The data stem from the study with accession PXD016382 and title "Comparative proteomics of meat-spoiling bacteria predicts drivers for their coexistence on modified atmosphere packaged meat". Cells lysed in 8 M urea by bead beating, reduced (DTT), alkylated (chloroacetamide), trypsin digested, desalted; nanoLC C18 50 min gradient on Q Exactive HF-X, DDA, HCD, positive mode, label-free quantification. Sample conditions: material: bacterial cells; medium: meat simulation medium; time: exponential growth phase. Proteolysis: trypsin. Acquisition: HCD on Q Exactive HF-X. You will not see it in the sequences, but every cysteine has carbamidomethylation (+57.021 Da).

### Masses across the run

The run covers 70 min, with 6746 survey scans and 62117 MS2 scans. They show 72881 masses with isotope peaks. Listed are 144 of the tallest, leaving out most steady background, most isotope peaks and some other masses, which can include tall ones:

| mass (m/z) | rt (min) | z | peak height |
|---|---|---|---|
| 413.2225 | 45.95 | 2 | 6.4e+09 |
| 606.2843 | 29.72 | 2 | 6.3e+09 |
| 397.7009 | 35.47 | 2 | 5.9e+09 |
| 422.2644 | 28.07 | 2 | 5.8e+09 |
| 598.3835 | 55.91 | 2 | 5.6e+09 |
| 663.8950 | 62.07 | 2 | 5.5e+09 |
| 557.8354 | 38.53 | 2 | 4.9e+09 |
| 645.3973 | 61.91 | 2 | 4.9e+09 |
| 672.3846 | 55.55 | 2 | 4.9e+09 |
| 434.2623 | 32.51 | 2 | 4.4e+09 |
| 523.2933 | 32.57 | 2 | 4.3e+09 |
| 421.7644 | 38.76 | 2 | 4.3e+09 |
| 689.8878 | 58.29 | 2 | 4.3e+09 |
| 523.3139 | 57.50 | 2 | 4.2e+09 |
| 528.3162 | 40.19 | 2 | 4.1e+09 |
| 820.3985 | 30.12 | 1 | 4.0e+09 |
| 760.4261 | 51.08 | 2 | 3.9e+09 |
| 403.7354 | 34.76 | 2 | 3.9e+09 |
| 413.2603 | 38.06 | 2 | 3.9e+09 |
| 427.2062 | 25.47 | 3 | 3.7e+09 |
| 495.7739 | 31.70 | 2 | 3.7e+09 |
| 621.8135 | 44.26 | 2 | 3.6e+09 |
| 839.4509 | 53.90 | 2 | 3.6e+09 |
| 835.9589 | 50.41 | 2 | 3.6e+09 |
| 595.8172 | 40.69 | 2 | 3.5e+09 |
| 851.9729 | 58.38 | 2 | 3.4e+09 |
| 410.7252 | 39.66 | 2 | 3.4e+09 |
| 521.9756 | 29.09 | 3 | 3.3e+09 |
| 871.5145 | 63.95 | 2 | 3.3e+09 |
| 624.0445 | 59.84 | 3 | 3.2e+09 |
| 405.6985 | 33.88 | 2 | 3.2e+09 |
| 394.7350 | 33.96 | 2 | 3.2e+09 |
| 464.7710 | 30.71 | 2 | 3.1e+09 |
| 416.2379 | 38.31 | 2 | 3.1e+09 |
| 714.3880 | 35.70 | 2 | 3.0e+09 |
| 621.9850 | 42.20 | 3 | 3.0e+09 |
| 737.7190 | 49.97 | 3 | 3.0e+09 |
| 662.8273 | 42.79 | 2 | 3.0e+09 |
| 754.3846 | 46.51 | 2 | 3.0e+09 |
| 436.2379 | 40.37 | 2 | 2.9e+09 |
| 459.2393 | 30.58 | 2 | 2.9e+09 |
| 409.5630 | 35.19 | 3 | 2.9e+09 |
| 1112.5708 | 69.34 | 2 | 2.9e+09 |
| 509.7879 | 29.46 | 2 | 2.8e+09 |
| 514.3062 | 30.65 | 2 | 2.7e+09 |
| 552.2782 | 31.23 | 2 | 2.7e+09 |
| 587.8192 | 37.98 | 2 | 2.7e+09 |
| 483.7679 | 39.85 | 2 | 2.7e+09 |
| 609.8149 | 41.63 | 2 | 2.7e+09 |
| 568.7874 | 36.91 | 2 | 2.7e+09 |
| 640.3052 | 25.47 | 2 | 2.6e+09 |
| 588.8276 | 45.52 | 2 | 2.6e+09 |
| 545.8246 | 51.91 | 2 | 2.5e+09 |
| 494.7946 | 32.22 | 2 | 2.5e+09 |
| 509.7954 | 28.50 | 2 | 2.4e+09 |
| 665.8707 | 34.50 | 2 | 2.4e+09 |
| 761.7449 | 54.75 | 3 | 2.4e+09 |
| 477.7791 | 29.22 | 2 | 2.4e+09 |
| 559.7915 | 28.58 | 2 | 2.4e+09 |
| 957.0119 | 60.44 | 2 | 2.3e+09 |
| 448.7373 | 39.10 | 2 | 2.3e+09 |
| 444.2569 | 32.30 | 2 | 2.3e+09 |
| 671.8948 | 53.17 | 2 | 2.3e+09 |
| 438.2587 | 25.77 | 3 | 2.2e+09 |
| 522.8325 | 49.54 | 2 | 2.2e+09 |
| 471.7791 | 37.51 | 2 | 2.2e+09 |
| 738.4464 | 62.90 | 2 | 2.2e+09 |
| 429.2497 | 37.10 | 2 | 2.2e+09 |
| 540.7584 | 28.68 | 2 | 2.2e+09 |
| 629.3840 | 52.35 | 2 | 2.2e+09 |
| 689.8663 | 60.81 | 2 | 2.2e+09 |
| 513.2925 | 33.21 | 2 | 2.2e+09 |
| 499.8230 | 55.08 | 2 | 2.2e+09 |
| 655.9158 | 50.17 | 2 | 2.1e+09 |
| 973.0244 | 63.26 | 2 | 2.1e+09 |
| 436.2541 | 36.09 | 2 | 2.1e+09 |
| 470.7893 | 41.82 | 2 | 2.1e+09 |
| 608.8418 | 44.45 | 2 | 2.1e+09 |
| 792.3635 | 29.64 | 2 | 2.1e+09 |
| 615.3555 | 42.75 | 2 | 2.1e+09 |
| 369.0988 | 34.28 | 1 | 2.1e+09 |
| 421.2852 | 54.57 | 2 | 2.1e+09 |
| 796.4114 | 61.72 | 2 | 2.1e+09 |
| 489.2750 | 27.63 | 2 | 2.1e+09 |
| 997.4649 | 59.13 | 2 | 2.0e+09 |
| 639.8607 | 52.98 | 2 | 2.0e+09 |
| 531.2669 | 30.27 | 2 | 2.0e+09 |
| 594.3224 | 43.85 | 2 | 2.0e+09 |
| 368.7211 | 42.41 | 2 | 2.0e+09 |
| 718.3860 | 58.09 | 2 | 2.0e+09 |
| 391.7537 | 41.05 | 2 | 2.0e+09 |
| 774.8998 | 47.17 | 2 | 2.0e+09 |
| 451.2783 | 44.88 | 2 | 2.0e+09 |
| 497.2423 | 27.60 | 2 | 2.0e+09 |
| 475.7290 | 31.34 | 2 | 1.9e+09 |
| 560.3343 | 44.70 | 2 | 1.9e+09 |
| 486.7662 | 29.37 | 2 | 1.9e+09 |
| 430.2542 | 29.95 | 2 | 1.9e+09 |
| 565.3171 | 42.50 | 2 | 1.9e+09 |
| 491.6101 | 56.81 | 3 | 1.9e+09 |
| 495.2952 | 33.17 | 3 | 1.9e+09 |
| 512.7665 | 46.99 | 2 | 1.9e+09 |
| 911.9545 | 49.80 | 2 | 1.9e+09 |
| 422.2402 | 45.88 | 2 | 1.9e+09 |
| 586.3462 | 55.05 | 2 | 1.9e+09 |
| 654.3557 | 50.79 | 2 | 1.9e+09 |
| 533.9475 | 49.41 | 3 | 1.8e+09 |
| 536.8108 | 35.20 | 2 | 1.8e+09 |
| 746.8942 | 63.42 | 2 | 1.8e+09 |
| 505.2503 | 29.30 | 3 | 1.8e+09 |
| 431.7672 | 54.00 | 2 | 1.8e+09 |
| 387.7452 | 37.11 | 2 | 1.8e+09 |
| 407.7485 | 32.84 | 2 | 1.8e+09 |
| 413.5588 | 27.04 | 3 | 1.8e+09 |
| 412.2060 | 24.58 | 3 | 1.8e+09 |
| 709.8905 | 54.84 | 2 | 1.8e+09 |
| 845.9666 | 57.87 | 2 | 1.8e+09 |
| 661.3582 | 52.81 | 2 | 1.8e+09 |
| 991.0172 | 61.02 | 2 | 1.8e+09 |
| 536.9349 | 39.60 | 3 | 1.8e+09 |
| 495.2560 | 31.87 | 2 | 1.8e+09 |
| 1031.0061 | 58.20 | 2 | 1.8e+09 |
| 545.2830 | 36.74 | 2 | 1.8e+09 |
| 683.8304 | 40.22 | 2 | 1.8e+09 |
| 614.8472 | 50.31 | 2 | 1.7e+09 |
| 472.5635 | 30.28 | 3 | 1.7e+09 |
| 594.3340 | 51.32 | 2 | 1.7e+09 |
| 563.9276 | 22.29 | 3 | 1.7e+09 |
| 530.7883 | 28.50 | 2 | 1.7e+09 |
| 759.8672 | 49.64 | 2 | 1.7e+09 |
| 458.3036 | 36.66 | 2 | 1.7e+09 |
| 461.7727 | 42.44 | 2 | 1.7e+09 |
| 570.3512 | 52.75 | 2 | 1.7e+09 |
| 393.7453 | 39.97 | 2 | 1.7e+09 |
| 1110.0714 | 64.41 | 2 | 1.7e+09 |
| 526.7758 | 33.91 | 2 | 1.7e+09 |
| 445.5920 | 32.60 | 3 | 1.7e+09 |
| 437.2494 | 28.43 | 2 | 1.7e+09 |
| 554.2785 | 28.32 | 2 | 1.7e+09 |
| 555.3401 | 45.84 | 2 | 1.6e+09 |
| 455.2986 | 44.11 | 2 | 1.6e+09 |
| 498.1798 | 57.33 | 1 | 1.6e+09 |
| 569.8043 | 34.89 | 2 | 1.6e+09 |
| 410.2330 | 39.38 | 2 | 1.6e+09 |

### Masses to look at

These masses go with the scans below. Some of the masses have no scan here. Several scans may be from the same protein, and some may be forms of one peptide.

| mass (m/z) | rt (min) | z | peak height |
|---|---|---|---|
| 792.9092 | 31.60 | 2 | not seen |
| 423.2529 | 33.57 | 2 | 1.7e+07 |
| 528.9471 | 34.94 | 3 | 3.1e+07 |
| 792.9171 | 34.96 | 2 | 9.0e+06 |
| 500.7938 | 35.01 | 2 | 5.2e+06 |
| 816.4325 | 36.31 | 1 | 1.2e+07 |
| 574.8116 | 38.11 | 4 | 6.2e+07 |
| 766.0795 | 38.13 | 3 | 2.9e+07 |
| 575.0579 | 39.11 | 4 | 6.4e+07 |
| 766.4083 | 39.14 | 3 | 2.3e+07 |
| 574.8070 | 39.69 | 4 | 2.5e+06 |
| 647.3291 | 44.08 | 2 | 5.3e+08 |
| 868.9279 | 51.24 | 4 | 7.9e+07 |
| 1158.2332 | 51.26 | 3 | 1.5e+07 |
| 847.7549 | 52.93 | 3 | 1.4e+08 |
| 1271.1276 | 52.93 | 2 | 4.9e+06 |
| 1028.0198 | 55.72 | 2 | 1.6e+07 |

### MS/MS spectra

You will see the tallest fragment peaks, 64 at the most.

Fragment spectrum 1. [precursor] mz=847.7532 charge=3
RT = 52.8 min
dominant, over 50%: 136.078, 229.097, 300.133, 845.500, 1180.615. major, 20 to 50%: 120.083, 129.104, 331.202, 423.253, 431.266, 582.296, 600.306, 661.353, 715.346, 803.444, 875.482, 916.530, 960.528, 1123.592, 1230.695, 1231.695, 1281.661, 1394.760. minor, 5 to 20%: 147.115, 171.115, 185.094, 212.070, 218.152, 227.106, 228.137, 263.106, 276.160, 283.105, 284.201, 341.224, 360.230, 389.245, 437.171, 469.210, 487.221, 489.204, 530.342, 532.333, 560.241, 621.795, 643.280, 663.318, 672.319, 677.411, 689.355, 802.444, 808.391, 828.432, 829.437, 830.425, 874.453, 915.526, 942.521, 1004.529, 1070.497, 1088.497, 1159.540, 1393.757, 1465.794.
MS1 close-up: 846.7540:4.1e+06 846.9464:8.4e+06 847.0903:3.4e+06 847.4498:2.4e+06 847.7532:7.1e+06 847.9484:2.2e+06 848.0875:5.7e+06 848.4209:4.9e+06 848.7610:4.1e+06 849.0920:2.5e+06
Ion assignments: y1 +K 147.115, y2 +A 218.152, y4 +AA 360.230, y5 +A 431.266, y6 +V 530.342, y7 +F 677.411, y9 +PA 845.500, y9++ 423.253, y10 +D 960.528, y11 +Y 1123.592, y12 +G 1180.615, y13 +T 1281.661, b5 487.221, b6 +L 600.306, b10 1088.497, b11 +A 1159.540, y1-H2O 129.104, y10-H2O 942.521, b5-H2O 469.210, b6-H2O 582.296, b8-H2O 808.391, b10-H2O 1070.497, b12-H2O++ 621.795, b13-H2O++ 672.319, internal VA 171.115, internal PE 227.106, internal FD 263.106, internal TGYD 437.171, internal PEFD 489.204, internal PEFDA 560.241, F immonium 120.083, Y immonium 136.078
Proposed peptides:
* EDGGKLPEFDATTGYDPAFVAAAAK, 99%
From: Foldase protein PrsA (prsA, A0A2R7ZZU4)
Likely also present: NNAYSNLLLNDAIEK (2+), giving b2 229.097, y2 276.160, b3 300.133, y3 389.245, y6 689.355, y7 802.444, y8 915.526

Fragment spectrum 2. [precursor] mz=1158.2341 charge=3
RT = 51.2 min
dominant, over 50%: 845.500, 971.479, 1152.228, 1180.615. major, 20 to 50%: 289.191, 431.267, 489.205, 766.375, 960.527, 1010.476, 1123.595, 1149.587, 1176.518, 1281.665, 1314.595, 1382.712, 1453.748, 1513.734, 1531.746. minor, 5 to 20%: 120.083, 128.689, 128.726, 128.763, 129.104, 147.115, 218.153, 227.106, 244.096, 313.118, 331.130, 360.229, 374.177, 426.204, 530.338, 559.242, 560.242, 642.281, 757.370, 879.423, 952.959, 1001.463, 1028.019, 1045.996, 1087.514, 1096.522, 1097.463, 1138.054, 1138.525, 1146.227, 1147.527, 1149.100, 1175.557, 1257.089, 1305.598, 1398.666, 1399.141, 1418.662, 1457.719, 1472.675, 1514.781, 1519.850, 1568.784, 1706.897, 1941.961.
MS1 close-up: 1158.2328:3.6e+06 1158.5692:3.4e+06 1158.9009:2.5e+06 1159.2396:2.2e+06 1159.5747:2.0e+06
Against scan 1, the neutral mass is about 931.44 Da heavier. The peaks in common include scan 1's y4, y5, y6, y9, y10, y11, y12 and y13. Shifted by that mass: scan 1's b5 to 1418.662 (b14 here), b6 to 1531.746 (b15 here).
Ion assignments: y1 +K 147.115, y2 +A 218.153, y3 +A 289.191, y4 +A 360.229, y5 +A 431.267, y6 +V 530.338, y9 +PAF 845.500, y10 +D 960.527, y11 +Y 1123.595, y12 +G 1180.615, y13 +T 1281.665, y14 +T 1382.712, y15 +A 1453.748, y16 +D 1568.784, y19 +PEF 1941.961, y19++ 971.479, y20++ +L 1028.019, y23++ +GGK 1149.100, y29++ 1457.719, b2 +EN 244.096, b3 +S 331.130, b5 +LD 559.242, b11 1176.518, b14 +GGK 1418.662, b15 +L 1531.746, b15++ 766.375, b17++ +PE 879.423, b18++ +F 952.959, b19++ +D 1010.476, b20++ +A 1045.996, b21++ +T 1096.522, b23++ +TG 1175.557, b24++ +Y 1257.089, b25++ +D 1314.595, y1-H2O 129.104, b3-H2O 313.118, b4-H2O 426.204, b6-H2O 642.281, b15-H2O 1513.734, b15-H2O++ 757.370, b19-H2O++ 1001.463, b21-H2O++ 1087.514, b22-NH3++ 1138.525, b25-H2O++ 1305.598, parent-H2O+++ 1152.228, internal PE 227.106, internal PEF 374.177, internal PEFD 489.205, internal PEFDA 560.242, F immonium 120.083
Proposed peptides:
* ENSLDTGSKEDGGKLPEFDATTGYDPAFVAAAAK, 99%
From: Foldase protein PrsA (prsA, A0A2R7ZZU4)

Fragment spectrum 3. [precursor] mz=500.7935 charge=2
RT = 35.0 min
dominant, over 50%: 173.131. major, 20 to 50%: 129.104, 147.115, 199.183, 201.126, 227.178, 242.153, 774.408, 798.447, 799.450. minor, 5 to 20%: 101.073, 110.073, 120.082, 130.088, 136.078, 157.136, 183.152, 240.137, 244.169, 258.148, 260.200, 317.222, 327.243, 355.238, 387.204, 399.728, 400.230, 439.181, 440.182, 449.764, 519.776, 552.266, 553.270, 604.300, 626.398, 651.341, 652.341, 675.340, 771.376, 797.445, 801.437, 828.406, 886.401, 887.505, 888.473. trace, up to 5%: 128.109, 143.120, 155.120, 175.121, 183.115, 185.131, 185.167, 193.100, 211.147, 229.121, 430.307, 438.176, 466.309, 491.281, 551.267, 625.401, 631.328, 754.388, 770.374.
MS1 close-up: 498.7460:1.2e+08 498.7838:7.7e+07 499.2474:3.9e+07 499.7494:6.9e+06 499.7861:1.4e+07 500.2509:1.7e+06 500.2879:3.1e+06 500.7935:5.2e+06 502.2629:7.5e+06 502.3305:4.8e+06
Ion assignments: y1 +K 147.115, y6 604.300, y7 +A 675.340, y8 +V 774.408, b2 +IL 227.178, y1-H2O 129.104, y1-NH3 130.088, y2-NH3 201.126, a2 199.183
Proposed peptides:
* ILVADEAAAK, 80%
From: Foldase protein PrsA (prsA, A0A2R7ZZU4), if the peptide is right

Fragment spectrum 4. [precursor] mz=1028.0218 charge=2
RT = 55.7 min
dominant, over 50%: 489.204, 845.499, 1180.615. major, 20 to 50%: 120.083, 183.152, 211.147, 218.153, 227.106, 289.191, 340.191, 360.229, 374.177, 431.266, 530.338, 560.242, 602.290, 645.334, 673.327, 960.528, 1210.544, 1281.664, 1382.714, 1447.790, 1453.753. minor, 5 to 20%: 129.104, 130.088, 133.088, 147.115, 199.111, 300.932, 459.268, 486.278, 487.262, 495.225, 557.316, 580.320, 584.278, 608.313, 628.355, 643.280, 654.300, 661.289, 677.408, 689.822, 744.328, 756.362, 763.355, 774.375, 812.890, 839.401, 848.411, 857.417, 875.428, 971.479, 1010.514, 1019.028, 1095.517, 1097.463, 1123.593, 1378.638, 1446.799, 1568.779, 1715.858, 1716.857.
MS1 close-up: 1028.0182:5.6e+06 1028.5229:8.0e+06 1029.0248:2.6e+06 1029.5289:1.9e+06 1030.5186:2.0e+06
Compared with scan 1, the neutral mass is about 486.21 Da lighter. Recurring here: that scan's y5, y6, y7, y9, y10, y11, y12 and y13. Shifted by that mass: scan 1's b10 to 602.290 (b5 here), b11 to 673.327 (b6 here).
Ion assignments: y1 +K 147.115, y2 +A 218.153, y3 +A 289.191, y4 +A 360.229, y5 +A 431.266, y6 +V 530.338, y7 +F 677.408, y9 +PA 845.499, y10 +D 960.528, y11 +Y 1123.593, y12 +G 1180.615, y13 +T 1281.664, y14 +T 1382.714, y15 +A 1453.753, y16 +D 1568.779, y17 +F 1715.858, y19++ +PE 971.479, b2 +LP 211.147, b3 +E 340.191, b4 +F 487.262, b5 +D 602.290, b6 +A 673.327, b7 +T 774.375, b8 +T 875.428, b10 +GY 1095.517, b11 +D 1210.544, b13 +PA 1378.638, y1-H2O 129.104, y1-NH3 130.088, b5-H2O 584.278, b7-H2O 756.362, b8-H2O 857.417, a2 183.152, a4 459.268, a6 645.334, internal PE-CO 199.111, internal PE 227.106, internal PEF 374.177, internal PAFVA 486.278, internal PEFD 489.204, internal PAFVAA 557.316, internal PEFDA 560.242, internal PEFDAT 661.289, F immonium 120.083, y17 iso1 1716.857
Proposed peptides:
* LPEFDATTGYDPAFVAAAAK, 99%
From: Foldase protein PrsA (prsA, A0A2R7ZZU4)

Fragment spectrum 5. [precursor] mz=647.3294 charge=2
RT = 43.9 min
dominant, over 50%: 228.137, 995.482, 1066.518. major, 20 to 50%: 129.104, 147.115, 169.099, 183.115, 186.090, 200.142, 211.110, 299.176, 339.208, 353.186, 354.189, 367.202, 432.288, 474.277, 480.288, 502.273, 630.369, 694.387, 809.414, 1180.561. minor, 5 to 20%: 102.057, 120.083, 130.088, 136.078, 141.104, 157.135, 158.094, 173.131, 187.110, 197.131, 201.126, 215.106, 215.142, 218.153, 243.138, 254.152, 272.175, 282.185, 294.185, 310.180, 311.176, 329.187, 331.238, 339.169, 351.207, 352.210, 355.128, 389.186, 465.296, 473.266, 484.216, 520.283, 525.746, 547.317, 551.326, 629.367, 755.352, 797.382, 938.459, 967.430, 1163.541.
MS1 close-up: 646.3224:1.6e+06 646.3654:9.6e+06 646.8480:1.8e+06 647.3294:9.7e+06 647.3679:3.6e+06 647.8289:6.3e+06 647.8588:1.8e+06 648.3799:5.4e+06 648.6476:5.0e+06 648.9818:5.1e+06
Ion assignments: y1 +K 147.115, y2 +A 218.153, y3 +L 331.238, y4 +T 432.288, y5 +D 547.317, y6 +F 694.387, y7 +D 809.414, y8 +E 938.459, y9 +G 995.482, y10 +A 1066.518, y11 +N 1180.561, b2 +IN 228.137, b3 +A 299.176, y1-H2O 129.104, y1-NH3 130.088, y2-NH3 201.126, y11-NH3 1163.541, b2-NH3 211.110, b4-NH3 339.169, a2 200.142, internal NA-CO 158.094, internal NA 186.090, internal TL-H2O 197.131, internal TL 215.142, E immonium 102.057, F immonium 120.083
Proposed peptides:
* INAGEDFDTLAK, 99%
From: Foldase protein PrsA (prsA, A0A2R7ZZU4)

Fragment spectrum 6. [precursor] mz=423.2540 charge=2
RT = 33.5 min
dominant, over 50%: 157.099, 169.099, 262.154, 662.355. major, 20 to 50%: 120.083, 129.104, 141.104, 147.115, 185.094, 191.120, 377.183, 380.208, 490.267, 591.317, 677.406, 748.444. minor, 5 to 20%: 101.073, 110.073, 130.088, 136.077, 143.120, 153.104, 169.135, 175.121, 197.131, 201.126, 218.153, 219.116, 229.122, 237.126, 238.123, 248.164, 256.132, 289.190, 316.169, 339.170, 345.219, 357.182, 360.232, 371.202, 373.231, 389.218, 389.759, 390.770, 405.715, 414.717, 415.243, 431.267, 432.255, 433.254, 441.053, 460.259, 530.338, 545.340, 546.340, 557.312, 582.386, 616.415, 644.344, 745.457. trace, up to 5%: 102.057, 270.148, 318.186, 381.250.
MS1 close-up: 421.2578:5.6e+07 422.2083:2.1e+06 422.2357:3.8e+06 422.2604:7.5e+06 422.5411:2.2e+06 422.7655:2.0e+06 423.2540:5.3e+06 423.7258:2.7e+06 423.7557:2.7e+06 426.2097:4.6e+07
Compared with scan 4, this peptide measures about 1209.54 Da lighter. Shared peaks include that scan's y1, y2, y3, y4, y5, y6 and y7. Moved by the same mass: scan 4's b13 to 169.099 (b2 here).
Ion assignments: y1 +K 147.115, y2 +A 218.153, y3 +A 289.190, y4 +A 360.232, y5 +A 431.267, y6 +V 530.338, y7 +F 677.406, y8 +A 748.444, b2 +PA 169.099, b3 +F 316.169, b4 +V 415.243, b6 +AA 557.312, y1-H2O 129.104, y1-NH3 130.088, y2-NH3 201.126, a2 141.104, internal AFV 318.186, F immonium 120.083
Proposed peptides:
* PAFVAAAAK, 99%
From: Foldase protein PrsA (prsA, A0A2R7ZZU4)

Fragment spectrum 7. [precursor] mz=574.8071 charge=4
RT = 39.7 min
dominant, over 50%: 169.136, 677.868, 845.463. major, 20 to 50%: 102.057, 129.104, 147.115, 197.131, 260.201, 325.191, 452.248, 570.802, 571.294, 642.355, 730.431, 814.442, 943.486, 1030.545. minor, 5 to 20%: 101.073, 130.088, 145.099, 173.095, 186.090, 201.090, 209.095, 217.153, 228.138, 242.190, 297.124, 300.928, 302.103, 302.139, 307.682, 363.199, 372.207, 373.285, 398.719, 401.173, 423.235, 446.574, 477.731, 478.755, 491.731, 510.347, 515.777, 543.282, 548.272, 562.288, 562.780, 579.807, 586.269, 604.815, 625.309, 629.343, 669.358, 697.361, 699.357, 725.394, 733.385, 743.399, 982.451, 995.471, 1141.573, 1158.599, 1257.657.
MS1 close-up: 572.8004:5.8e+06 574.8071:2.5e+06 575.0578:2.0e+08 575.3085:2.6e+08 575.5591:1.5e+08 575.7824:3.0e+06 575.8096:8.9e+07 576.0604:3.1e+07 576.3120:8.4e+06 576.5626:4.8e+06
Ion assignments: y1 +K 147.115, y2 +I 260.201, y3 +I 373.285, y4 +H 510.347, y6 +GY 730.431, b2 +LK 242.190, b5 +DGE 543.282, b6 +V 642.355, b7 +T 743.399, b7++ 372.207, b8 +A 814.442, b9 +E 943.486, y1-H2O 129.104, y1-NH3 130.088, y10-NH3++ 570.802, y13-NH3++ 733.385, b7-H2O 725.394, b7-H2O++ 363.199, b8-H2O++ 398.719, internal DGE 302.103, internal TAE 302.139, internal PVQ 325.191, internal DGEV 401.173, Q immonium 101.073, E immonium 102.057
Proposed peptides:
* LKDGEVTAEPVQGQNGYHIIK, 90%
From: Foldase protein PrsA (prsA, A0A2R7ZZU4)

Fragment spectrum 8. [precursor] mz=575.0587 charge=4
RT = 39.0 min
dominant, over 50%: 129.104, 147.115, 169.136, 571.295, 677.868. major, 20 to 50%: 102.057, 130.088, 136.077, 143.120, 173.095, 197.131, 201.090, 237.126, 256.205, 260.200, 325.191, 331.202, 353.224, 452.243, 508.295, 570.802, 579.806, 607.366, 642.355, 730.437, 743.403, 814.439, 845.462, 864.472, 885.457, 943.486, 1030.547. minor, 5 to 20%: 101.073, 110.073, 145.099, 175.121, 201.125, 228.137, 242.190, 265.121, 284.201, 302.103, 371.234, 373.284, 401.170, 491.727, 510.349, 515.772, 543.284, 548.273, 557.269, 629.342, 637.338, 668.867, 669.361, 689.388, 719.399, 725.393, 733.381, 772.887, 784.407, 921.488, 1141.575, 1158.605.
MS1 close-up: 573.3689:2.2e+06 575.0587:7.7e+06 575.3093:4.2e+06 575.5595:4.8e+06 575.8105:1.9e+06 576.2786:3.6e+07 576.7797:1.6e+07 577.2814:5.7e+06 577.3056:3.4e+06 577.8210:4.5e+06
Relative to scan 7, the neutral mass is about 1.01 Da heavier. Shared peaks include scan 7's b7, b8, b9, y1, y2, y3, y4 and y6.
Ion assignments: y1 +K 147.115, y2 +I 260.200, y3 +I 373.284, y4 +H 510.349, y6 +GY 730.437, y7 +N[Deamidated] 845.462, y9 +GQ 1030.547, y9++ 515.772, y10 +Q 1158.605, y10++ 579.806, y11++ +V 629.342, y12++ +P 677.868, y12+++ 452.243, b2 +LK 242.190, b5 +DGE 543.284, b6 +V 642.355, b7 +T 743.403, b8 +A 814.439, b9 +E 943.486, y1-H2O 129.104, y1-NH3 130.088, y10-NH3 1141.575, y10-NH3++ 571.295, y12-NH3++ 669.361, y13-H2O++ 733.381, b7-H2O 725.393, parent-NH3++++ 570.802, internal TA-CO 145.099, internal PV-CO 169.136, internal TA 173.095, internal PV 197.131, internal AE 201.090, internal VT 201.125, internal VQ 228.137, internal DGE 302.103, internal PVQ 325.191, internal DGEV 401.170, Q immonium 101.073, E immonium 102.057, H immonium 110.073, Y immonium 136.077
Proposed peptides:
* LKDGEVTAEPVQGQN[Deamidated]GYHIIK, 99%
From: Foldase protein PrsA (prsA, A0A2R7ZZU4)

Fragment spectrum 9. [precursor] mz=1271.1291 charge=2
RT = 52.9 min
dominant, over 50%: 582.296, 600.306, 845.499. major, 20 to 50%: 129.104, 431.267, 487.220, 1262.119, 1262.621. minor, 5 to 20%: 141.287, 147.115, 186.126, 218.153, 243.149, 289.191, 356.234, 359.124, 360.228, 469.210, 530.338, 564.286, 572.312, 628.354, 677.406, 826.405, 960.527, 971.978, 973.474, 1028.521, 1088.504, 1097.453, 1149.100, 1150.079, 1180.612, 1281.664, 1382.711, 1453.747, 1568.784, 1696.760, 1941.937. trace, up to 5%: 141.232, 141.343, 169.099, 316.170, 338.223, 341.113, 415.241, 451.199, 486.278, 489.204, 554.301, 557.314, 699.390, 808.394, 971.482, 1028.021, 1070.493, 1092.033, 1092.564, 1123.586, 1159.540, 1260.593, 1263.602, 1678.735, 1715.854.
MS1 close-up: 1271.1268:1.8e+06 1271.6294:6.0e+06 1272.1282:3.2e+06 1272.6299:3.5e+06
The same neutral mass as scan 1, in a different charge state and at about the same time. The peaks in common include scan 1's y5, y6, y7, y9, y10, y11, y12 and y13.
Ion assignments: y1 +K 147.115, y2 +A 218.153, y3 +A 289.191, y4 +A 360.228, y5 +A 431.267, y6 +V 530.338, y7 +F 677.406, y9 +PA 845.499, y10 +D 960.527, y11 +Y 1123.586, y12 +G 1180.612, y13 +T 1281.664, y14 +T 1382.711, y15 +A 1453.747, y16 +D 1568.784, y17 +F 1715.854, y19 +PE 1941.937, y19++ 971.482, y20++ +L 1028.021, y23++ +GGK 1149.100, b4 359.124, b5 +K 487.220, b6 +L 600.306, b8 +PE 826.405, b9 +F 973.474, b10 +D 1088.504, b11 +A 1159.540, b12 +T 1260.593, b16 1696.760, y1-H2O 129.104, b4-H2O 341.113, b5-H2O 469.210, b6-H2O 582.296, b8-H2O 808.394, b10-H2O 1070.493, b16-H2O 1678.735, a6 572.312, parent-H2O++ 1262.119, parent-NH3++ 1262.621, internal PA 169.099, internal GK 186.126, internal GGK 243.149, internal PAF 316.170, internal GGKL 356.234, internal PAFV 415.241, internal PAFVA 486.278, internal PEFD 489.204, internal PAFVAA 557.314, y19++ iso1 971.978, y20++ iso1 1028.521
Proposed peptides:
* EDGGKLPEFDATTGYDPAFVAAAAK, 99%
From: Foldase protein PrsA (prsA, A0A2R7ZZU4)

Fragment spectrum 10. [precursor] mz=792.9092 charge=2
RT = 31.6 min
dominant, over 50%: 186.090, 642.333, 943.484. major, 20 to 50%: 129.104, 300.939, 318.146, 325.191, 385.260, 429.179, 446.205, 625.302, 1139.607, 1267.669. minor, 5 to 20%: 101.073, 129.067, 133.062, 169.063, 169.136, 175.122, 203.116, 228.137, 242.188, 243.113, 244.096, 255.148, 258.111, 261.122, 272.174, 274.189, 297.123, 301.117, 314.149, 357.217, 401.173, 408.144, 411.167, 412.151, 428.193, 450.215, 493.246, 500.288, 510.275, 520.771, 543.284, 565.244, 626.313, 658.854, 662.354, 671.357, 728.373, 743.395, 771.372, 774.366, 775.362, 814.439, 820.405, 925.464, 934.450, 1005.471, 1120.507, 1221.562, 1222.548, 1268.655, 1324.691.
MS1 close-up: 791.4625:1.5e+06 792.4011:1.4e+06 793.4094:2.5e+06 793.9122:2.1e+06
Against scan 7, this peptide measures about 711.40 Da lighter. Recurring here: that scan's b2, b5, b7, b8 and b9.
Ion assignments: y1 +N 133.062, y2 +Q 261.122, y3 +G 318.146, y4 +Q 446.205, y6 +PV 642.333, y7 +E 771.372, b2 +LK 242.188, b3 +D 357.217, b5 +GE 543.284, b7 +VT 743.395, b8 +A 814.439, b9 +E 943.484, b10++ +P 520.771, b11 +V 1139.607, b12 +Q 1267.669, b13 +G 1324.691, y2-H2O 243.113, y2-NH3 244.096, y3-NH3 301.117, y4-H2O 428.193, y4-NH3 429.179, y6-NH3 625.302, internal QG 186.090, internal VQ 228.137, internal QGQ 314.149, internal PVQ 325.191, internal DGEV 401.173, internal PVQGQ 510.275, Q immonium 101.073
Proposed peptides:
* LKDGEVTAEPVQGQN, 98%
From: Foldase protein PrsA (prsA, A0A2R7ZZU4)

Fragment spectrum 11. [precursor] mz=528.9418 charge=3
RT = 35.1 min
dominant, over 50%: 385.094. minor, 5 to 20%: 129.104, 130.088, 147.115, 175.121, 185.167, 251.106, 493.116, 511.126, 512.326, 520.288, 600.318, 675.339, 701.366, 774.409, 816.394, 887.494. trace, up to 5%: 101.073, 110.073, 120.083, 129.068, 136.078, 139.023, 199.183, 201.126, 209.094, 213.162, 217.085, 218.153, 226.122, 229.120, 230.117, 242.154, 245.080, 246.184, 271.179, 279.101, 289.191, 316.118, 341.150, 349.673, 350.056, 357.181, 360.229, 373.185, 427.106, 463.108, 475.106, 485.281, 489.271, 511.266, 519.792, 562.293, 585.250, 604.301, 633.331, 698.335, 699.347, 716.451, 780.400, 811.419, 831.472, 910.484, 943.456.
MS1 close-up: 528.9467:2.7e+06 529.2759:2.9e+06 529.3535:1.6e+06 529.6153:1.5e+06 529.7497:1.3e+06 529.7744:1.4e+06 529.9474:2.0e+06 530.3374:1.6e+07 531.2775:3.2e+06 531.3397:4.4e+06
Ion assignments: y1 +K 147.115, y2 +A 218.153, y3 +A 289.191, y4 +A 360.229, y5 +E 489.271, y6 +D 604.301, y7 +A 675.339, y8 +V 774.409, y9 +L 887.494, b5 585.250, b6 +I 698.335, b6++ 349.673, b7 +L 811.419, b8 +V 910.484, y1-H2O 129.104, y1-NH3 130.088, y2-NH3 201.126, y3-H2O 271.179, internal ADE 316.118, Q immonium 101.073, H immonium 110.073
Proposed peptides:
* M[Oxidation]TAQHILVADEAAAK, 85%
From: Foldase protein PrsA (prsA, A0A2R7ZZU4)

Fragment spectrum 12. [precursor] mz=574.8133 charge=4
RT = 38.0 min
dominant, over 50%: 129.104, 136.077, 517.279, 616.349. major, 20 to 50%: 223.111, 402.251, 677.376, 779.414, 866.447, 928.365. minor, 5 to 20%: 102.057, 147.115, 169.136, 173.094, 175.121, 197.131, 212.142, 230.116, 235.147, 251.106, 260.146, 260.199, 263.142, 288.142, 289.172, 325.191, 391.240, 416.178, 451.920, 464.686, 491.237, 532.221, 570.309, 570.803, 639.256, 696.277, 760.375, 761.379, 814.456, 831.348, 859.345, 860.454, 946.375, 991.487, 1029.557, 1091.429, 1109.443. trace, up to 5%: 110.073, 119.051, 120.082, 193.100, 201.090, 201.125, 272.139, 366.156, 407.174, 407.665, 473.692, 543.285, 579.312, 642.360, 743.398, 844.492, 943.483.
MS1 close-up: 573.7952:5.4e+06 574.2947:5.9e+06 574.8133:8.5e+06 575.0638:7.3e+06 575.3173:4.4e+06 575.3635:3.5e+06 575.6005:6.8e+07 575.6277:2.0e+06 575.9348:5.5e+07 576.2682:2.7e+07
The same precursor as scan 7, but 2 min earlier. Shared peaks include that scan's b5, b6, b7, b9, y1 and y2.
Ion assignments: y1 +K 147.115, y2 +I 260.199, y7 844.492, y9 +GQ 1029.557, y10++ +Q 579.312, y12++ +PV 677.376, y12+++ 451.920, b5 543.285, b6 +V 642.360, b7 +T 743.398, b9 +AE 943.483, b11++ +PV 570.309, y1-H2O 129.104, y10-NH3++ 570.803, b5-H2O++ 263.142, internal PVQ 325.191, E immonium 102.057, H immonium 110.073, Y immonium 136.077
Proposed peptides:
* LKDGEVTAEPVQGQNGYHIIK, 90%
From: Foldase protein PrsA (prsA, A0A2R7ZZU4)
Likely also present: NNHGTDGYSYVDLNR (3+), giving y1 175.121, b3 366.156, y3 402.251, y4 517.279, y5 616.349, b6 639.256, b7 696.277, y6 779.414, b8 859.345, y7 866.447, b9 946.375, b10 1109.443

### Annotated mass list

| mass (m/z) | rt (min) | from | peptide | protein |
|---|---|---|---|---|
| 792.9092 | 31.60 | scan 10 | LKDGEVTAEPVQGQN | prsA |
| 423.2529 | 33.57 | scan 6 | PAFVAAAAK | prsA |
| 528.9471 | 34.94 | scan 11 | M[Oxidation]TAQHILVADEAAAK | prsA |
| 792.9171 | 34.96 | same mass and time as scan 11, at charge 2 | M[Oxidation]TAQHILVADEAAAK | prsA |
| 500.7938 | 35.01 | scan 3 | ILVADEAAAK (uncertain) | prsA, if the peptide is right |
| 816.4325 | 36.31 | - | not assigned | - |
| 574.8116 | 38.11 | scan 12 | LKDGEVTAEPVQGQNGYHIIK | prsA |
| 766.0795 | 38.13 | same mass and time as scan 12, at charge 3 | LKDGEVTAEPVQGQNGYHIIK | prsA |
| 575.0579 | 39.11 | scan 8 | LKDGEVTAEPVQGQN[Deamidated]GYHIIK | prsA |
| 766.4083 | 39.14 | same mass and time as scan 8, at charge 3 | LKDGEVTAEPVQGQN[Deamidated]GYHIIK | prsA |
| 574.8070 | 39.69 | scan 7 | LKDGEVTAEPVQGQNGYHIIK | prsA |
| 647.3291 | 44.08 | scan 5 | INAGEDFDTLAK | prsA |
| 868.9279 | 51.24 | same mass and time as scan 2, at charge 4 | ENSLDTGSKEDGGKLPEFDATTGYDPAFVAAAAK | prsA |
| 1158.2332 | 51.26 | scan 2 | ENSLDTGSKEDGGKLPEFDATTGYDPAFVAAAAK | prsA |
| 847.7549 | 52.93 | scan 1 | EDGGKLPEFDATTGYDPAFVAAAAK | prsA |
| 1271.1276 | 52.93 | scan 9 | EDGGKLPEFDATTGYDPAFVAAAAK | prsA |
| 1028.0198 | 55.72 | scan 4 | LPEFDATTGYDPAFVAAAAK | prsA |

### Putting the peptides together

- Scans 1, 2, 4, 5, 6, 7, 8, 9, 10, 11 and 12: 8 peptides of Foldase protein PrsA (prsA, A0A2R7ZZU4). These scans cover residues 138-152 and 158-224 of its 307 residues. Scan 3 may belong here too.